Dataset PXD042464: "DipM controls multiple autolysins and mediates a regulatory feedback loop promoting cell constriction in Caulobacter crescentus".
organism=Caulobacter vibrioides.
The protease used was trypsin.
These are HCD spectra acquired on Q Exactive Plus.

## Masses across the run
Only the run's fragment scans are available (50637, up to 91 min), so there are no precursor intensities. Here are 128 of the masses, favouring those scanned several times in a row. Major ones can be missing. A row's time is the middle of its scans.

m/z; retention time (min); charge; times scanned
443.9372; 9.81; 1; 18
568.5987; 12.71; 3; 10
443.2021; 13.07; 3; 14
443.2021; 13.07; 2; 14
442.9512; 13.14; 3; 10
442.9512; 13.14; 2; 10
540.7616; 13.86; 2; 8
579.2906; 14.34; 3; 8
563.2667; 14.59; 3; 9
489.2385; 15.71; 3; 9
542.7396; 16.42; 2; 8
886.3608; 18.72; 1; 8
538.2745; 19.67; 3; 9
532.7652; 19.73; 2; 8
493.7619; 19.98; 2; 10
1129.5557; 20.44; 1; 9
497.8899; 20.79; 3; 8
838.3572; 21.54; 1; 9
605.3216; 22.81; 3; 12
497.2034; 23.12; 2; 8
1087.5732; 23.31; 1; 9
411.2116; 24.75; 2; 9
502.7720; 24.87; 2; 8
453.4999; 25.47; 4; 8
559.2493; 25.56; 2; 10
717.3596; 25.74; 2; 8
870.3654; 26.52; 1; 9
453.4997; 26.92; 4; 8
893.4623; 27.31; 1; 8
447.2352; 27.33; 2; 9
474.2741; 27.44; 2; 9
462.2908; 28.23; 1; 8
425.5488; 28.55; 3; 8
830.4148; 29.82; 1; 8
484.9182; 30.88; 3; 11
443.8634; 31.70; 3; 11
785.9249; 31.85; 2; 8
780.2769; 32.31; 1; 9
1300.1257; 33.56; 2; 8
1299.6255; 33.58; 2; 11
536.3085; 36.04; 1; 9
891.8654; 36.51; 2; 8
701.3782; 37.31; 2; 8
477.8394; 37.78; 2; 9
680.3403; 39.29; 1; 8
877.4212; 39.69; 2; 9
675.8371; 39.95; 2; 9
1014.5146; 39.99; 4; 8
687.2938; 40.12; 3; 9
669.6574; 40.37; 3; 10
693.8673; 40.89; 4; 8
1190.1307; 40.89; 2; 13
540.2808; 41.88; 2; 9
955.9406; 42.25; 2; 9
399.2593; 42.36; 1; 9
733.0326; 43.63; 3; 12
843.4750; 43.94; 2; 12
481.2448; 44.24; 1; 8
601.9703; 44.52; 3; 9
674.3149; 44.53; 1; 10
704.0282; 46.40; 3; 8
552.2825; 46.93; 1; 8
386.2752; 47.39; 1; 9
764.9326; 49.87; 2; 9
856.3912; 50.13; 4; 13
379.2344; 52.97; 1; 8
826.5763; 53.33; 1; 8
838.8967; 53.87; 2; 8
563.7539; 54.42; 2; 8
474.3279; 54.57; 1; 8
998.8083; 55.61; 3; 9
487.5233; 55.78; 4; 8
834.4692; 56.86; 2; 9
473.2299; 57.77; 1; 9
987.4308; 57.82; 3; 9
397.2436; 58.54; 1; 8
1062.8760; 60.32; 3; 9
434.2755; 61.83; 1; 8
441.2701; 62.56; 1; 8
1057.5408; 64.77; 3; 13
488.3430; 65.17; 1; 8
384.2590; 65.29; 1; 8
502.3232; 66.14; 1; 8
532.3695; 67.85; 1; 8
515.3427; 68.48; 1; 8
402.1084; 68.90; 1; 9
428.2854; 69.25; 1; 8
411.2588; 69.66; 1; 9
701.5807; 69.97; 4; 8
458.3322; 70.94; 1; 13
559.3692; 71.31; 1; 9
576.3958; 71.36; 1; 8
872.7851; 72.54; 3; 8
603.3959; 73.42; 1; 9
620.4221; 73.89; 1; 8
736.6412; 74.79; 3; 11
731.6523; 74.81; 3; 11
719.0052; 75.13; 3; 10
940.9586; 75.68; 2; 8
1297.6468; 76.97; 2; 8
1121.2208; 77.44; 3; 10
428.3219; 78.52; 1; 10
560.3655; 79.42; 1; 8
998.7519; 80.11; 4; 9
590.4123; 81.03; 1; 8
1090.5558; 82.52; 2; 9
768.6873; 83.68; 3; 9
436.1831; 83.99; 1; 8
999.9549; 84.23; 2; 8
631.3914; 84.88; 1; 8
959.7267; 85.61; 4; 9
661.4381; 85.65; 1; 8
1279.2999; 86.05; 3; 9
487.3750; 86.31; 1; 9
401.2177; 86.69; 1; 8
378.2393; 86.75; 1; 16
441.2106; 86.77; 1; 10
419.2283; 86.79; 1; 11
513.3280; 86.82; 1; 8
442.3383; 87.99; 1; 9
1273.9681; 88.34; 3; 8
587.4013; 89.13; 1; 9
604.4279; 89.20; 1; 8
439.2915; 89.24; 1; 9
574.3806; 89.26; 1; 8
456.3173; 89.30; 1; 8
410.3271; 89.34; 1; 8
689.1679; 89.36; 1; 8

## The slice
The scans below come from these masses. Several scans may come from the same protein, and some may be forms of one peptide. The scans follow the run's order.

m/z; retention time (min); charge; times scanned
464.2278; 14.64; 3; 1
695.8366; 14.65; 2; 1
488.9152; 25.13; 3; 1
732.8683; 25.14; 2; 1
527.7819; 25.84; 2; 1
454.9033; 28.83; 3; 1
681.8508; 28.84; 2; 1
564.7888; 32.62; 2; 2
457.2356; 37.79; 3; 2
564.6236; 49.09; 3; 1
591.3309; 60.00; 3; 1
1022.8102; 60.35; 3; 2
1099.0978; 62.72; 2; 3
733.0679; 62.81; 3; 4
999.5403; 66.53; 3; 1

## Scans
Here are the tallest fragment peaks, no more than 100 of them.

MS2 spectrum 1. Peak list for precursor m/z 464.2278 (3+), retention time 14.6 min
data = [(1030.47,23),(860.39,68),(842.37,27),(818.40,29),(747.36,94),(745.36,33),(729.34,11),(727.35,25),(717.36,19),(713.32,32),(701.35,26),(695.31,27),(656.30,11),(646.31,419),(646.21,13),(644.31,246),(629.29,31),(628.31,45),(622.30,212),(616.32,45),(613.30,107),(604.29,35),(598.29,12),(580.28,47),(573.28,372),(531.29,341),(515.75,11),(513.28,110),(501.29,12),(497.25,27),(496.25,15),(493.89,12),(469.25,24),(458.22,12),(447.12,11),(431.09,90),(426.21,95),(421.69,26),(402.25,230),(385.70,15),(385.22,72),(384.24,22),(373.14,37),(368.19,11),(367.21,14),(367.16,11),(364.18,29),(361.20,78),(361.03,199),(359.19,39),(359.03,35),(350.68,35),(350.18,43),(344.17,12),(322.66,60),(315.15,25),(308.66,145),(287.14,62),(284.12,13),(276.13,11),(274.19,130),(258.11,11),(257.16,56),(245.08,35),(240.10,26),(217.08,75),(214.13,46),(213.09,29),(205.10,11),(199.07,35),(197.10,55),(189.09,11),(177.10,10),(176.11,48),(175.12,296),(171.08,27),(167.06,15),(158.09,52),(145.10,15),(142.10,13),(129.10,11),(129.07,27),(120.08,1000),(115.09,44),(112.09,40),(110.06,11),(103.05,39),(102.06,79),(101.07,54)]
Marked peaks: 175.12 is y(1) +R | 274.19 is y(2) +V | 402.25 is y(3) +Q | 531.29 is y(4) +E | 646.31 is y(5) +D | 747.36 is y(6) +T | 818.40 is y(7) +A | 1030.47 is y(9) +PD | 515.75 is y(9)^2 | 622.30 is y(11)^2 +GR | 205.10 is b(2) +FG | 361.20 is b(3) +R | 573.28 is b(5) +PD | 287.14 is b(5)^2 | 644.31 is b(6) +A | 322.66 is b(6)^2 | 745.36 is b(7) +T | 860.39 is b(8) +D | 158.09 is y(1)-17 | 257.16 is y(2)-17 | 385.22 is y(3)-17 | 513.28 is y(4)-18 | 628.31 is y(5)-18 | 629.29 is y(5)-17 | 613.30 is y(11)-18^2 | 344.17 is b(3)-17 | 727.35 is b(7)-18 | 364.18 is b(7)-18^2 | 421.69 is b(8)-18^2 | 177.10 is a(2) | 616.32 is a(6) | 458.22 is prec-18^3 | 189.09 is internal TD-28 | 199.07 is internal TD-18 | 213.09 is internal PD | 214.13 is internal GR | 217.08 is internal TD | 240.10 is internal EQ-18 | 245.08 is internal DE | 258.11 is internal EQ | 284.12 is internal PDA | 373.14 is internal DEQ | 426.21 is internal GRPD | 101.07 is Imm-Q | 102.06 is Imm-E | 112.09 is Imm-R-17 | 120.08 is Imm-F
Top hit: FGRPDATDEQVR
P(correct): 99%

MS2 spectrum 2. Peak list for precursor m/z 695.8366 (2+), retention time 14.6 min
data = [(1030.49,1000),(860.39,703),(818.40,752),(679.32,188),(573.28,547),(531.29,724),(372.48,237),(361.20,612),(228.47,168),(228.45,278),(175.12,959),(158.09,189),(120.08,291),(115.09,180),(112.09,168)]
Same neutral mass as scan 1, in a different charge state and at about the same time. Recurring here: scan 1's b(3), b(5), b(8), y(1), y(4), y(7) and y(9).
Marked peaks: 175.12 is y(1) +R | 531.29 is y(4) +EQV | 818.40 is y(7) +ATD | 1030.49 is y(9) +PD | 361.20 is b(3) +FGR | 573.28 is b(5) +PD | 860.39 is b(8) +ATD | 158.09 is y(1)-17 | 112.09 is Imm-R-17 | 120.08 is Imm-F
Top hit: FGRPDATDEQVR
P(correct): 90%

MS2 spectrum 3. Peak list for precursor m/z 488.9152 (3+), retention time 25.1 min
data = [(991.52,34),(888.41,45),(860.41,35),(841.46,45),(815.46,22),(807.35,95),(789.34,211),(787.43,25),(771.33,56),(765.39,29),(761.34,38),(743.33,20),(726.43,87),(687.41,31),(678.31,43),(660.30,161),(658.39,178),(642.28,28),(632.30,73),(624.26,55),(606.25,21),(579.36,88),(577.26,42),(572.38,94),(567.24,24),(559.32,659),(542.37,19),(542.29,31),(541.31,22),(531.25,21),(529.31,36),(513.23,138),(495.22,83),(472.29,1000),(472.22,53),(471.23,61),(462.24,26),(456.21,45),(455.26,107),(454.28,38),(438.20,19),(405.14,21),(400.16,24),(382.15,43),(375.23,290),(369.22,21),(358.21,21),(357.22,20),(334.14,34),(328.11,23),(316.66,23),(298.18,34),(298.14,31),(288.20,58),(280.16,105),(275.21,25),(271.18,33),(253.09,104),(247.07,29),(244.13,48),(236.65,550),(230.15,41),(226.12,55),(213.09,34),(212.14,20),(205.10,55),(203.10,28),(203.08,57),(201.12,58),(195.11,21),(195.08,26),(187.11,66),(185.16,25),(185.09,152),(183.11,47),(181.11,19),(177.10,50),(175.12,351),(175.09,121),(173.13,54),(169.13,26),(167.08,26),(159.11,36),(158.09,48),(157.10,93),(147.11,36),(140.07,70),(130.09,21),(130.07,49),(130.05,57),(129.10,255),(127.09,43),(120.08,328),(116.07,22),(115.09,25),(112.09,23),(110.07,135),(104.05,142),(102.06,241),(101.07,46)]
Marked peaks: 175.12 is y(1) +R | 288.20 is y(2) +I | 375.23 is y(3) +S | 472.29 is y(4) +P | 236.65 is y(4)^2 | 559.32 is y(5) +S | 280.16 is y(5)^2 | 658.39 is y(6) +V | 787.43 is y(7) +E | 991.52 is y(9) +GF | 531.25 is b(5) | 678.31 is b(6) +F | 807.35 is b(7) +E | 158.09 is y(1)-17 | 271.18 is y(2)-17 | 357.22 is y(3)-18 | 358.21 is y(3)-17 | 454.28 is y(4)-18 | 455.26 is y(4)-17 | 541.31 is y(5)-18 | 542.29 is y(5)-17 | 213.09 is b(2)-18 | 328.11 is b(3)-18 | 456.21 is b(4)-18 | 513.23 is b(5)-18 | 660.30 is b(6)-18 | 789.34 is b(7)-18 | 888.41 is b(8)-18 | 102.06 is a(1) | 203.10 is a(2) | 157.10 is internal SP-28 | 159.11 is internal VS-28 | 167.08 is internal SP-18 | 173.13 is internal SI-28 | 177.10 is internal GF-28 | 183.11 is internal SI-18 | 185.09 is internal SP | 187.11 is internal VS | 201.12 is internal SI | 205.10 is internal GF | 244.13 is internal DK | 298.18 is internal PSI | 334.14 is internal GFE | 462.24 is internal KGFE | 112.09 is Imm-R-17 | 120.08 is Imm-F
Top hit: ETDKGFEVSPSIR
P(correct): 99%
Likely co-fragmented peptide: HDFPLPPR (2+), giving 253.09 is b(2) | 369.22 is y(3) | 400.16 is b(3) | 579.36 is y(5) | 726.43 is y(6) | 841.46 is y(7)

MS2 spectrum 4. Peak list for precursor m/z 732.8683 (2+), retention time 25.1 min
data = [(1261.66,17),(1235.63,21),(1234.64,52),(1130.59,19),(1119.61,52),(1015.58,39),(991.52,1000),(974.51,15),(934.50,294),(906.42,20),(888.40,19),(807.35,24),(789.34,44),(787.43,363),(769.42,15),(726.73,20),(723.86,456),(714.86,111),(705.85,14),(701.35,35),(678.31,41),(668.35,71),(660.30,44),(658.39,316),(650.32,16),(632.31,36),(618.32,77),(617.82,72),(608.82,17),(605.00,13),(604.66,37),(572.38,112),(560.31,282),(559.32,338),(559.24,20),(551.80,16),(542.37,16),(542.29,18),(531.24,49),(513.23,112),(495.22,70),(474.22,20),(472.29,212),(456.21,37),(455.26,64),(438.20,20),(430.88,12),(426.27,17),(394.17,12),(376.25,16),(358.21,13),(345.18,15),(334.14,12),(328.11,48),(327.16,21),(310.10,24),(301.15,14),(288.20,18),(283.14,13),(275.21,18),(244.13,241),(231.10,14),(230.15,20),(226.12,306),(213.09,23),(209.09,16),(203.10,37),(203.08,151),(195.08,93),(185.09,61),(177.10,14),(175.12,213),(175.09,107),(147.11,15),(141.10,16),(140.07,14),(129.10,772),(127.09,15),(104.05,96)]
The same neutral mass as scan 3, at another charge and at about the same time. Shared peaks include that scan's b(7), y(1), y(2), y(4), y(5), y(6), y(7) and y(9).
Marked peaks: 175.12 is y(1) +R | 288.20 is y(2) +I | 472.29 is y(4) +PS | 559.32 is y(5) +S | 658.39 is y(6) +V | 787.43 is y(7) +E | 934.50 is y(8) +F | 991.52 is y(9) +G | 1119.61 is y(10) +K | 560.31 is y(10)^2 | 1234.64 is y(11) +D | 617.82 is y(11)^2 | 668.35 is y(12)^2 +T | 231.10 is b(2) +ET | 474.22 is b(4) +DK | 531.24 is b(5) +G | 678.31 is b(6) +F | 807.35 is b(7) +E | 906.42 is b(8) +V | 358.21 is y(3)-17 | 455.26 is y(4)-17 | 542.29 is y(5)-17 | 769.42 is y(7)-18 | 551.80 is y(10)-17^2 | 608.82 is y(11)-18^2 | 213.09 is b(2)-18 | 328.11 is b(3)-18 | 456.21 is b(4)-18 | 513.23 is b(5)-18 | 660.30 is b(6)-18 | 789.34 is b(7)-18 | 888.40 is b(8)-18 | 203.10 is a(2) | 650.32 is a(6) | 723.86 is prec-18^2 | 185.09 is internal SP | 244.13 is internal DK | 301.15 is internal DKG | 327.16 is internal TDK-18 | 345.18 is internal TDK | 618.32 is y(11)^2 isotope
Top hit: ETDKGFEVSPSIR
P(correct): 99%

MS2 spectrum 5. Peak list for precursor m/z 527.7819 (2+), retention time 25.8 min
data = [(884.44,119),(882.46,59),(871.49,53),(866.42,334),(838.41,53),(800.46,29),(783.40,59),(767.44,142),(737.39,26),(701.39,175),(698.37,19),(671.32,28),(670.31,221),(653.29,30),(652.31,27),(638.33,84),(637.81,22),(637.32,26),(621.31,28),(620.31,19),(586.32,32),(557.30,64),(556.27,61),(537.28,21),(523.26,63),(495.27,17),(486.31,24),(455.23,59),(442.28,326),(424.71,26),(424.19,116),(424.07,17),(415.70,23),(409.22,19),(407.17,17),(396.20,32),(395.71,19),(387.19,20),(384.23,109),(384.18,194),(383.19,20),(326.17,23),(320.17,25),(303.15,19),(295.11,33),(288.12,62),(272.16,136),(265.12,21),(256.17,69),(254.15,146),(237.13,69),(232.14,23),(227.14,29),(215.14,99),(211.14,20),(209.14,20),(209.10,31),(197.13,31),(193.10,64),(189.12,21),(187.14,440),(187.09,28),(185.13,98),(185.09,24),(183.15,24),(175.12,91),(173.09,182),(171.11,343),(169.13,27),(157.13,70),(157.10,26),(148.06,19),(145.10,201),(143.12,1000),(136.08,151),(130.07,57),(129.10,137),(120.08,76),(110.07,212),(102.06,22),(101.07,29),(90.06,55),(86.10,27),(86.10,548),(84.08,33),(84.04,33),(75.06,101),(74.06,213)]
Marked peaks: 175.12 is y(1) +R | 442.28 is y(4) +PAV | 557.30 is y(5) +D | 767.44 is y(7) +PL | 882.46 is y(8) +D | 173.09 is b(2) +TA | 288.12 is b(3) +D | 74.06 is a(1) | 145.10 is a(2) | 326.17 is internal DPL | 383.19 is internal DPAV | 86.10 is Imm-L/I
Top hit: TADPLDPAVR
P(correct): 98%

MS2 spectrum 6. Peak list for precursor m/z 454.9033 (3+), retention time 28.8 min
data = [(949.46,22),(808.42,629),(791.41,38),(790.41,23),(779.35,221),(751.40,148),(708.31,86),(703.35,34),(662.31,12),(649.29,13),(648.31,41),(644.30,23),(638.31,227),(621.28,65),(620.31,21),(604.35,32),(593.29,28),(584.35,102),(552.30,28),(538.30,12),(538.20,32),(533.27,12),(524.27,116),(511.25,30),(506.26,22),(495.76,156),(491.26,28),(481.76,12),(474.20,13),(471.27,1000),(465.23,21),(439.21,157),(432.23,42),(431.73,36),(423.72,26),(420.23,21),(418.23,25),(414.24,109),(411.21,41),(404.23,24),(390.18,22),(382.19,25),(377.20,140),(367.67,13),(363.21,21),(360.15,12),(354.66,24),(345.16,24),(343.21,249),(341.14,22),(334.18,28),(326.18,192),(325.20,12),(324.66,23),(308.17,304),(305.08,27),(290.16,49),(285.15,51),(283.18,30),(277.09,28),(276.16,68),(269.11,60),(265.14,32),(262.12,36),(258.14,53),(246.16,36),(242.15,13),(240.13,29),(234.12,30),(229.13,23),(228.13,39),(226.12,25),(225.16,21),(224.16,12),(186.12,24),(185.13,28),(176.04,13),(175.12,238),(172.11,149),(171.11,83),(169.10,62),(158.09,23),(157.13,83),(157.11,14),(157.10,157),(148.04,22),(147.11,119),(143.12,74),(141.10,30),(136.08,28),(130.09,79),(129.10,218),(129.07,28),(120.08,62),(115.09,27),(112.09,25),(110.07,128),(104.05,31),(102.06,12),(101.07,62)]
Marked peaks: 175.12 is y(1) +R | 246.16 is y(2) +A | 343.21 is y(3) +P | 172.11 is y(3)^2 | 414.24 is y(4) +A | 471.27 is y(5) +G | 584.35 is y(6) +L | 171.11 is b(2) +GI | 308.17 is b(3) +H | 439.21 is b(4) +M | 593.29 is b(6) +PG | 708.31 is b(7) +D | 354.66 is b(7)^2 | 779.35 is b(8) +A | 390.18 is b(8)^2 | 949.46 is b(10) +LG | 157.11 is y(1)-18 | 158.09 is y(1)-17 | 229.13 is y(2)-17 | 325.20 is y(3)-18 | 326.18 is y(3)-17 | 290.16 is b(3)-18 | 143.12 is a(2) | 411.21 is a(4) | 101.07 is internal GA-28 | 129.07 is internal GA | 141.10 is internal AP-28 | 157.13 is internal AL-28 | 169.10 is internal AP | 185.13 is internal AL | 226.12 is internal GAP | 240.13 is internal APA | 242.15 is internal ALG | 269.11 is internal HM | 341.14 is internal PGDA | 382.19 is internal IHM | 511.25 is internal PGDALG | 104.05 is Imm-M | 110.07 is Imm-H | 112.09 is Imm-R-17
Top hit: GIHMPGDALGAPAR
P(correct): 99%
Likely co-fragmented peptide: VGLNFTEK (2+), giving 147.11 is y(1) | 157.10 is b(2) | 276.16 is y(2) | 377.20 is y(3) | 524.27 is y(4) | 638.31 is y(5) | 751.40 is y(6) | 808.42 is y(7)

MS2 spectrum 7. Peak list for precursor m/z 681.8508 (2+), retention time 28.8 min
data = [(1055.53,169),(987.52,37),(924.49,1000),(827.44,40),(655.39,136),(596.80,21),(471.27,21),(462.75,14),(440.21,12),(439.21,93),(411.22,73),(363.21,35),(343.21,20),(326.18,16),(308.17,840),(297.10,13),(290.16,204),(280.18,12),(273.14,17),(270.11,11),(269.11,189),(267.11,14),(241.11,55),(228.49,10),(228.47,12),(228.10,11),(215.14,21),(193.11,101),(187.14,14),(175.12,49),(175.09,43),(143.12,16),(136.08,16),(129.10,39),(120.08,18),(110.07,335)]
Same neutral mass as scan 6, in a different charge state and at about the same time. Recurring here: scan 6's b(3), b(4), y(1), y(3) and y(5).
Marked peaks: 175.12 is y(1) +R | 343.21 is y(3) +PA | 471.27 is y(5) +GA | 655.39 is y(7) +AL | 827.44 is y(9) +GD | 924.49 is y(10) +P | 462.75 is y(10)^2 | 1055.53 is y(11) +M | 596.80 is y(12)^2 +H | 308.17 is b(3) +GIH | 439.21 is b(4) +M | 326.18 is y(3)-17 | 290.16 is b(3)-18 | 143.12 is a(2) | 280.18 is a(3) | 411.22 is a(4) | 241.11 is internal HM-28 | 269.11 is internal HM | 270.11 is internal PGD | 110.07 is Imm-H
Top hit: GIHMPGDALGAPAR
P(correct): 99%

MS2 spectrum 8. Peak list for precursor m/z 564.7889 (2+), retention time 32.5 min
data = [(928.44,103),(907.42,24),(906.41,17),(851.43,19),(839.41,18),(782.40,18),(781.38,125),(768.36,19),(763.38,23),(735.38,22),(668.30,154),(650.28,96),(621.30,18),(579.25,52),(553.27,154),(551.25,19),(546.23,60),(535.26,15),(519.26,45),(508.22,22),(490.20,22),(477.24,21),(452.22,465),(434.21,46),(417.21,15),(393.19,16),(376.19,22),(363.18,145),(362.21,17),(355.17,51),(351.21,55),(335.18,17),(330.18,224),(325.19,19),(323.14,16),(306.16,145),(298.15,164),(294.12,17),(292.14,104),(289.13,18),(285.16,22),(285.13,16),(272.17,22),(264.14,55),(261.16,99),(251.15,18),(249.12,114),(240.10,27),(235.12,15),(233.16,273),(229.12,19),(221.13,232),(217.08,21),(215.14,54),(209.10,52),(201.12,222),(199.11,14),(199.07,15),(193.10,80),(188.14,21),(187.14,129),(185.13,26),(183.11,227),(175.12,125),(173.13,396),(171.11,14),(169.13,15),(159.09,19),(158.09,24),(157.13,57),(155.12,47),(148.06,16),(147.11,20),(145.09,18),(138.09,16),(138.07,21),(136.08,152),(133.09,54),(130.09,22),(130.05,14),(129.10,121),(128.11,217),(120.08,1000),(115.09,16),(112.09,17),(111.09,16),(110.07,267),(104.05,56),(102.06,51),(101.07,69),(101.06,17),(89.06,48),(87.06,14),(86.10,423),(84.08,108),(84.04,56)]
Marked peaks: -
Top hit: unassigned

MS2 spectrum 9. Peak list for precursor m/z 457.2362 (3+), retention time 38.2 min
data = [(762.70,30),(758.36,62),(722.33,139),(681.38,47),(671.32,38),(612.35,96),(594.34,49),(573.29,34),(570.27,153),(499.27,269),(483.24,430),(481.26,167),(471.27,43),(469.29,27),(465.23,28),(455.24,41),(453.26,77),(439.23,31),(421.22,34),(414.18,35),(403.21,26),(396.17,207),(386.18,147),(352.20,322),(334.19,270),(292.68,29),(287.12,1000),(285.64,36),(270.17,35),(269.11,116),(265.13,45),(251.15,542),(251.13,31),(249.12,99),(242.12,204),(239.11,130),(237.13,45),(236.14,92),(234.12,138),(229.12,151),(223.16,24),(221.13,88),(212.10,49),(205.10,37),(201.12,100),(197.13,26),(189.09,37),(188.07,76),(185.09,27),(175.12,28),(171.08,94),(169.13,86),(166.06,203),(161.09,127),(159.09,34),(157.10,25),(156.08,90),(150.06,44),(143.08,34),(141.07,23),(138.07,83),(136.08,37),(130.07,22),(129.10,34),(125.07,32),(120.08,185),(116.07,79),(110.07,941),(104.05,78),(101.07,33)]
Marked peaks: -
Top hit: unassigned

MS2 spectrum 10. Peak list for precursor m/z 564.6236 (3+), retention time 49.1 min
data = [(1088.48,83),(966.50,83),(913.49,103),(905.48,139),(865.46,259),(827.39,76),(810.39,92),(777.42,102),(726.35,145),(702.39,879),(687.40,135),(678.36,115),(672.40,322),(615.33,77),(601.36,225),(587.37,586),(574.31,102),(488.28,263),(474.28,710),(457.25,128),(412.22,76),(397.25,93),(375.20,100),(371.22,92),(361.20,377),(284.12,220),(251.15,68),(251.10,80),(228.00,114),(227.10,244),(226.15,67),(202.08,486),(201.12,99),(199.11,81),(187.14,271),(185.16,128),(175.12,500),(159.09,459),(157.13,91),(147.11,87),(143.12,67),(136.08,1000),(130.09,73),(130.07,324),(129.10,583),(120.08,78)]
Marked peaks: 175.12 is y(1) +R | 361.20 is y(2) +W | 474.28 is y(3) +I | 587.37 is y(4) +I | 702.39 is y(5) +D | 865.46 is y(6) +Y | 966.50 is y(7) +T | 226.15 is b(2) +KP | 412.22 is b(4) +GE | 726.35 is b(6) +WQ | 827.39 is b(7) +T | 457.25 is y(3)-17 | 810.39 is b(7)-17 | 1088.48 is b(9)-17 | 284.12 is internal PGE | 136.08 is Imm-Y | 159.09 is Imm-W
Top hit: KPGEWQTYDIIWR
P(correct): 99%
Likely co-fragmented peptide: LGHLAGEVAGLALINGGK (3+), giving 147.11 is y(1) | 375.20 is y(4) | 488.28 is y(5) | 601.36 is y(6) | 672.40 is y(7) | 777.42 is b(8) | 905.48 is b(10)

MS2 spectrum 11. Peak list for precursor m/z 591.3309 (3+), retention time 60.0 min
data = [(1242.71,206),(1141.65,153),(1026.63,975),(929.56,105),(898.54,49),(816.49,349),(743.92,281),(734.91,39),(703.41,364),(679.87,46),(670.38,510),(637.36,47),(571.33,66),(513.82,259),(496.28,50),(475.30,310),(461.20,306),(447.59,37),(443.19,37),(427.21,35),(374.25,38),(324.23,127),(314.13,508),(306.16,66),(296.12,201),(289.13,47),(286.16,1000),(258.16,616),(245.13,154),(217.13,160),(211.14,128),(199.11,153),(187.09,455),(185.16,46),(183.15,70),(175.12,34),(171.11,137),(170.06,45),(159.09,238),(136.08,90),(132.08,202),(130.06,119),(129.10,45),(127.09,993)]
Marked peaks: 374.25 is y(3) +ARK | 475.30 is y(4) +T | 703.41 is y(6) +LD | 816.49 is y(7) +L | 929.56 is y(8) +I | 1026.63 is y(9) +P | 513.82 is y(9)^2 | 1141.65 is y(10) +D | 571.33 is y(10)^2 | 1242.71 is y(11) +T | 670.38 is y(12)^2 +P | 743.92 is y(13)^2 +F | 496.28 is y(13)^3 | 286.16 is b(2) +VW | 129.10 is y(1)-18 | 734.91 is y(13)-18^2 | 258.16 is a(2) | 171.11 is internal PT-28 | 183.15 is internal PI-28 | 199.11 is internal PT | 211.14 is internal PI | 217.13 is internal FP-28 | 245.13 is internal FP | 296.12 is internal PTD-18 | 314.13 is internal PTD | 324.23 is internal PIL | 461.20 is internal FPTD | 637.36 is internal PTDPIL | 159.09 is Imm-W
Top hit: VWFPTDPILLDTARK
P(correct): 98%

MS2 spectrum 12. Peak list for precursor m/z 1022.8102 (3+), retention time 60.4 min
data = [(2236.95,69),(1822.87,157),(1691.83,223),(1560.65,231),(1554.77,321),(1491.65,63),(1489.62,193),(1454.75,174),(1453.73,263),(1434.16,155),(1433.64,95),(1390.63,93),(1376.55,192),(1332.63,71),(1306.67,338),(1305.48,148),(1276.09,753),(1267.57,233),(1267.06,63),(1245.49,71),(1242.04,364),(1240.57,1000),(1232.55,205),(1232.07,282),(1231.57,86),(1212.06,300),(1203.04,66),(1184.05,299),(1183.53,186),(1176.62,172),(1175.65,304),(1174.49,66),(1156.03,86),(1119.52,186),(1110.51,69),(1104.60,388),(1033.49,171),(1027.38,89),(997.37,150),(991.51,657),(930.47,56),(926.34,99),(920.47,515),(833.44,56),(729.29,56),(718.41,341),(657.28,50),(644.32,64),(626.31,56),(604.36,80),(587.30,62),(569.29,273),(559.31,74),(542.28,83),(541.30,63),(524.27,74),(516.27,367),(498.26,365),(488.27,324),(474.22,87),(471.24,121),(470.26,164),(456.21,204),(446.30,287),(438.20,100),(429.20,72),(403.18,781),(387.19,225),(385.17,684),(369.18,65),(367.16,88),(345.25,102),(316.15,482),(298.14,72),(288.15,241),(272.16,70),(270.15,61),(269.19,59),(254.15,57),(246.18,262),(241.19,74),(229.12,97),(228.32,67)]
Marked peaks: 246.18 is y(2) +VK | 345.25 is y(3) +V | 446.30 is y(4) +T | 604.36 is y(6) +SA | 718.41 is y(7) +N | 833.44 is y(8) +D | 920.47 is y(9) +S | 991.51 is y(10) +A | 1104.60 is y(11) +L | 1306.67 is y(13) +MA | 1453.73 is y(14) +F | 1554.77 is y(15) +T | 1691.83 is y(16) +H | 1822.87 is y(17) +M | 1033.49 is y(19)^2 +NE | 1119.52 is y(21)^2 +GD | 1183.53 is y(23)^2 +GA | 1212.06 is y(24)^2 +G | 1240.57 is y(25)^2 +G | 1276.09 is y(26)^2 +A | 1332.63 is y(27)^2 +L | 1433.64 is y(29)^2 +SD | 288.15 is b(3) +SLS | 403.18 is b(4) +D | 516.27 is b(5) +L | 587.30 is b(6) +A | 644.32 is b(7) +G | 1110.51 is y(21)-18^2 | 1203.04 is y(24)-18^2 | 1231.57 is y(25)-18^2 | 1232.07 is y(25)-17^2 | 1267.57 is y(26)-17^2 | 270.15 is b(3)-18 | 385.17 is b(4)-18 | 498.26 is b(5)-18 | 569.29 is b(6)-18 | 626.31 is b(7)-18 | 1267.06 is b(26)-17^2 | 488.27 is a(5) | 559.31 is a(6) | 229.12 is internal DL | 254.15 is internal LAS-18 | 272.16 is internal LAS | 298.14 is internal LSD-18 | 316.15 is internal LSD | 387.19 is internal SDLA
Top hit: SLSDLAGGGAGDNEMHTFMALASDNSATVVK
P(correct): 99%

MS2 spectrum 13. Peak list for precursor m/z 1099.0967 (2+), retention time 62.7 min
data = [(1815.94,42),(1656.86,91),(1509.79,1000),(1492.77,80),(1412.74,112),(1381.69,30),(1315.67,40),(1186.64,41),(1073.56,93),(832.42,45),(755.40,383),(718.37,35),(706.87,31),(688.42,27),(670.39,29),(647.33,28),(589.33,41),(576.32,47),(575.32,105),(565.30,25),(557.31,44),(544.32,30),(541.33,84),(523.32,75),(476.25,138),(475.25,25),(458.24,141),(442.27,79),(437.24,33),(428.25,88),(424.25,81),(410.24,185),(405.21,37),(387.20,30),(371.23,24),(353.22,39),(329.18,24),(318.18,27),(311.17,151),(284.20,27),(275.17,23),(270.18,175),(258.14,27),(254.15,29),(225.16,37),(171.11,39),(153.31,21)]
Marked peaks: 275.17 is y(2) +QK | 475.25 is y(4) +AE | 647.33 is y(6) +AT | 718.37 is y(7) +A | 832.42 is y(8) +N | 1073.56 is y(11) +GAL | 1186.64 is y(12) +I | 1315.67 is y(13) +E | 1412.74 is y(14) +P | 706.87 is y(14)^2 | 1509.79 is y(15) +P | 755.40 is y(15)^2 | 1656.86 is y(16) +F | 171.11 is b(2) +VA | 270.18 is b(3) +V | 541.33 is b(6) +ISA | 258.14 is y(2)-17 | 1492.77 is y(15)-17 | 523.32 is b(6)-18 | 670.39 is b(7)-18 | 284.20 is internal AVI | 371.23 is internal AVIS | 565.30 is internal PPEIGA
Top hit: VAVISAFPPEIGALNAATAEQK
P(correct): 99%

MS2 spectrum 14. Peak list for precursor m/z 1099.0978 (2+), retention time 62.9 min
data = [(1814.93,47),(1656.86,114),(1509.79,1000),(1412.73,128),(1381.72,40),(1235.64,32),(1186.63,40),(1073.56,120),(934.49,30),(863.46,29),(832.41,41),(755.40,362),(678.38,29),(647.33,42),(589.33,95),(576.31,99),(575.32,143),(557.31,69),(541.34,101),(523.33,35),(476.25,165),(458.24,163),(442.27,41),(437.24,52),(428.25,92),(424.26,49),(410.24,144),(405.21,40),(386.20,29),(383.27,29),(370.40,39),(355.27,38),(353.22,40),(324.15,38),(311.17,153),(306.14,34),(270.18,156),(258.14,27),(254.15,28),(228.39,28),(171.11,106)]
Same precursor as scan 13 and at about the same time. Recurring here: that scan's y(6), y(8), y(11), y(12), y(14), y(15), y(15)^2 and y(16).
Marked peaks: 647.33 is y(6) | 832.41 is y(8) +NA | 1073.56 is y(11) +GAL | 1186.63 is y(12) +I | 1412.73 is y(14) +PE | 1509.79 is y(15) +P | 755.40 is y(15)^2 | 1656.86 is y(16) +F | 1814.93 is y(18) +SA | 171.11 is b(2) +VA | 270.18 is b(3) +V | 383.27 is b(4) +I | 541.34 is b(6) +SA | 258.14 is y(2)-17 | 386.20 is y(3)-18 | 523.33 is b(6)-18 | 355.27 is a(4) | 306.14 is internal SAF | 324.15 is internal PPE | 437.24 is internal PPEI
Top hit: VAVISAFPPEIGALNAATAEQK
P(correct): 99%

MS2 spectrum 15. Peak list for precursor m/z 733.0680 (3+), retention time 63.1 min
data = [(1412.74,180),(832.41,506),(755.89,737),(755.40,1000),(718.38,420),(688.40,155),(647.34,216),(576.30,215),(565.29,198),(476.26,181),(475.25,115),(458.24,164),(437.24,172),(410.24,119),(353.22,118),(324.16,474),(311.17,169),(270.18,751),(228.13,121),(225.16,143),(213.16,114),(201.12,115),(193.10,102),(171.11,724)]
Same neutral mass as scan 14, at another charge and at about the same time. Shared peaks include that scan's b(2), b(3), y(6), y(8), y(14) and y(15)^2.
Marked peaks: 475.25 is y(4) | 576.30 is y(5) +T | 647.34 is y(6) +A | 718.38 is y(7) +A | 832.41 is y(8) +N | 1412.74 is y(14) | 755.40 is y(15)^2 +P | 171.11 is b(2) +VA | 270.18 is b(3) +V | 688.40 is b(7) | 201.12 is internal IS | 213.16 is internal VI | 228.13 is internal LN | 324.16 is internal PPE | 437.24 is internal PPEI
Top hit: VAVISAFPPEIGALNAATAEQK
P(correct): 90%

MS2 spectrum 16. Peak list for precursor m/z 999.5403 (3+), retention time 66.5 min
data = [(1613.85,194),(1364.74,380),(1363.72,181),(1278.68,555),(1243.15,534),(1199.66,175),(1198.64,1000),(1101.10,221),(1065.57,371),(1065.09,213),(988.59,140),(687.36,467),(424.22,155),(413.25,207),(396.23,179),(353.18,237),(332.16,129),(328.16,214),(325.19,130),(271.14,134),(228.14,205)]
Marked peaks: 687.36 is y(6) | 1198.64 is y(11) | 1613.85 is y(15) | 1065.09 is y(20)^2 | 1243.15 is y(24)^2 | 1278.68 is y(25)^2 +A | 1363.72 is y(27)^2 +GL | 271.14 is b(3) +AAQ | 328.16 is b(4) +G | 424.22 is b(5)-17
Top hit: AAQGLAGDLASTTLLATDKPVLMAPAMNVR
P(correct): 90%

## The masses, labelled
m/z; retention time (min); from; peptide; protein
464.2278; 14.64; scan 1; FGRPDATDEQVR; Multidrug/protein/lipid ABC transporter family, ATP-binding and permease protein (A0A0H3CD50)
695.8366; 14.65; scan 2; FGRPDATDEQVR; Multidrug/protein/lipid ABC transporter family, ATP-binding and permease protein (A0A0H3CD50)
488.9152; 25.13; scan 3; ETDKGFEVSPSIR; Nucleoside phosphorylase (A0A0H3C8U9)
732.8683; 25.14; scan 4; ETDKGFEVSPSIR; Nucleoside phosphorylase (A0A0H3C8U9)
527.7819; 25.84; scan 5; TADPLDPAVR; Xylan alpha-1,2-glucuronidase (A0A0H3CDD7)
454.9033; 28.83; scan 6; GIHMPGDALGAPAR; Nucleoside phosphorylase (A0A0H3C8U9)
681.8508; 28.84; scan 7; GIHMPGDALGAPAR; Nucleoside phosphorylase (A0A0H3C8U9)
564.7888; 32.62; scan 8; no label; -
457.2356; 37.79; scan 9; no label; -
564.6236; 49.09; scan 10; KPGEWQTYDIIWR; Endo-1,3-1,4-beta glucanase-related protein (A0A0H3C8R4)
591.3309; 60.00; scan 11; VWFPTDPILLDTARK; Nucleoside phosphorylase (A0A0H3C8U9)
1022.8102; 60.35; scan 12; SLSDLAGGGAGDNEMHTFMALASDNSATVVK; Nucleoside phosphorylase (A0A0H3C8U9)
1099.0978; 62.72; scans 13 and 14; VAVISAFPPEIGALNAATAEQK; Nucleoside phosphorylase (A0A0H3C8U9)
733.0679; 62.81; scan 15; VAVISAFPPEIGALNAATAEQK; Nucleoside phosphorylase (A0A0H3C8U9)
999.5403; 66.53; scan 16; AAQGLAGDLASTTLLATDKPVLMAPAMNVR; coaBC

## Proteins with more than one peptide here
- Scans 3, 4, 6, 7, 11, 12, 13, 14 and 15: 5 peptides of Nucleoside phosphorylase (CCNA_02349, A0A0H3C8U9). These scans cover residues 29-50, 132-144, 158-186 and 262-292 of its 299 residues.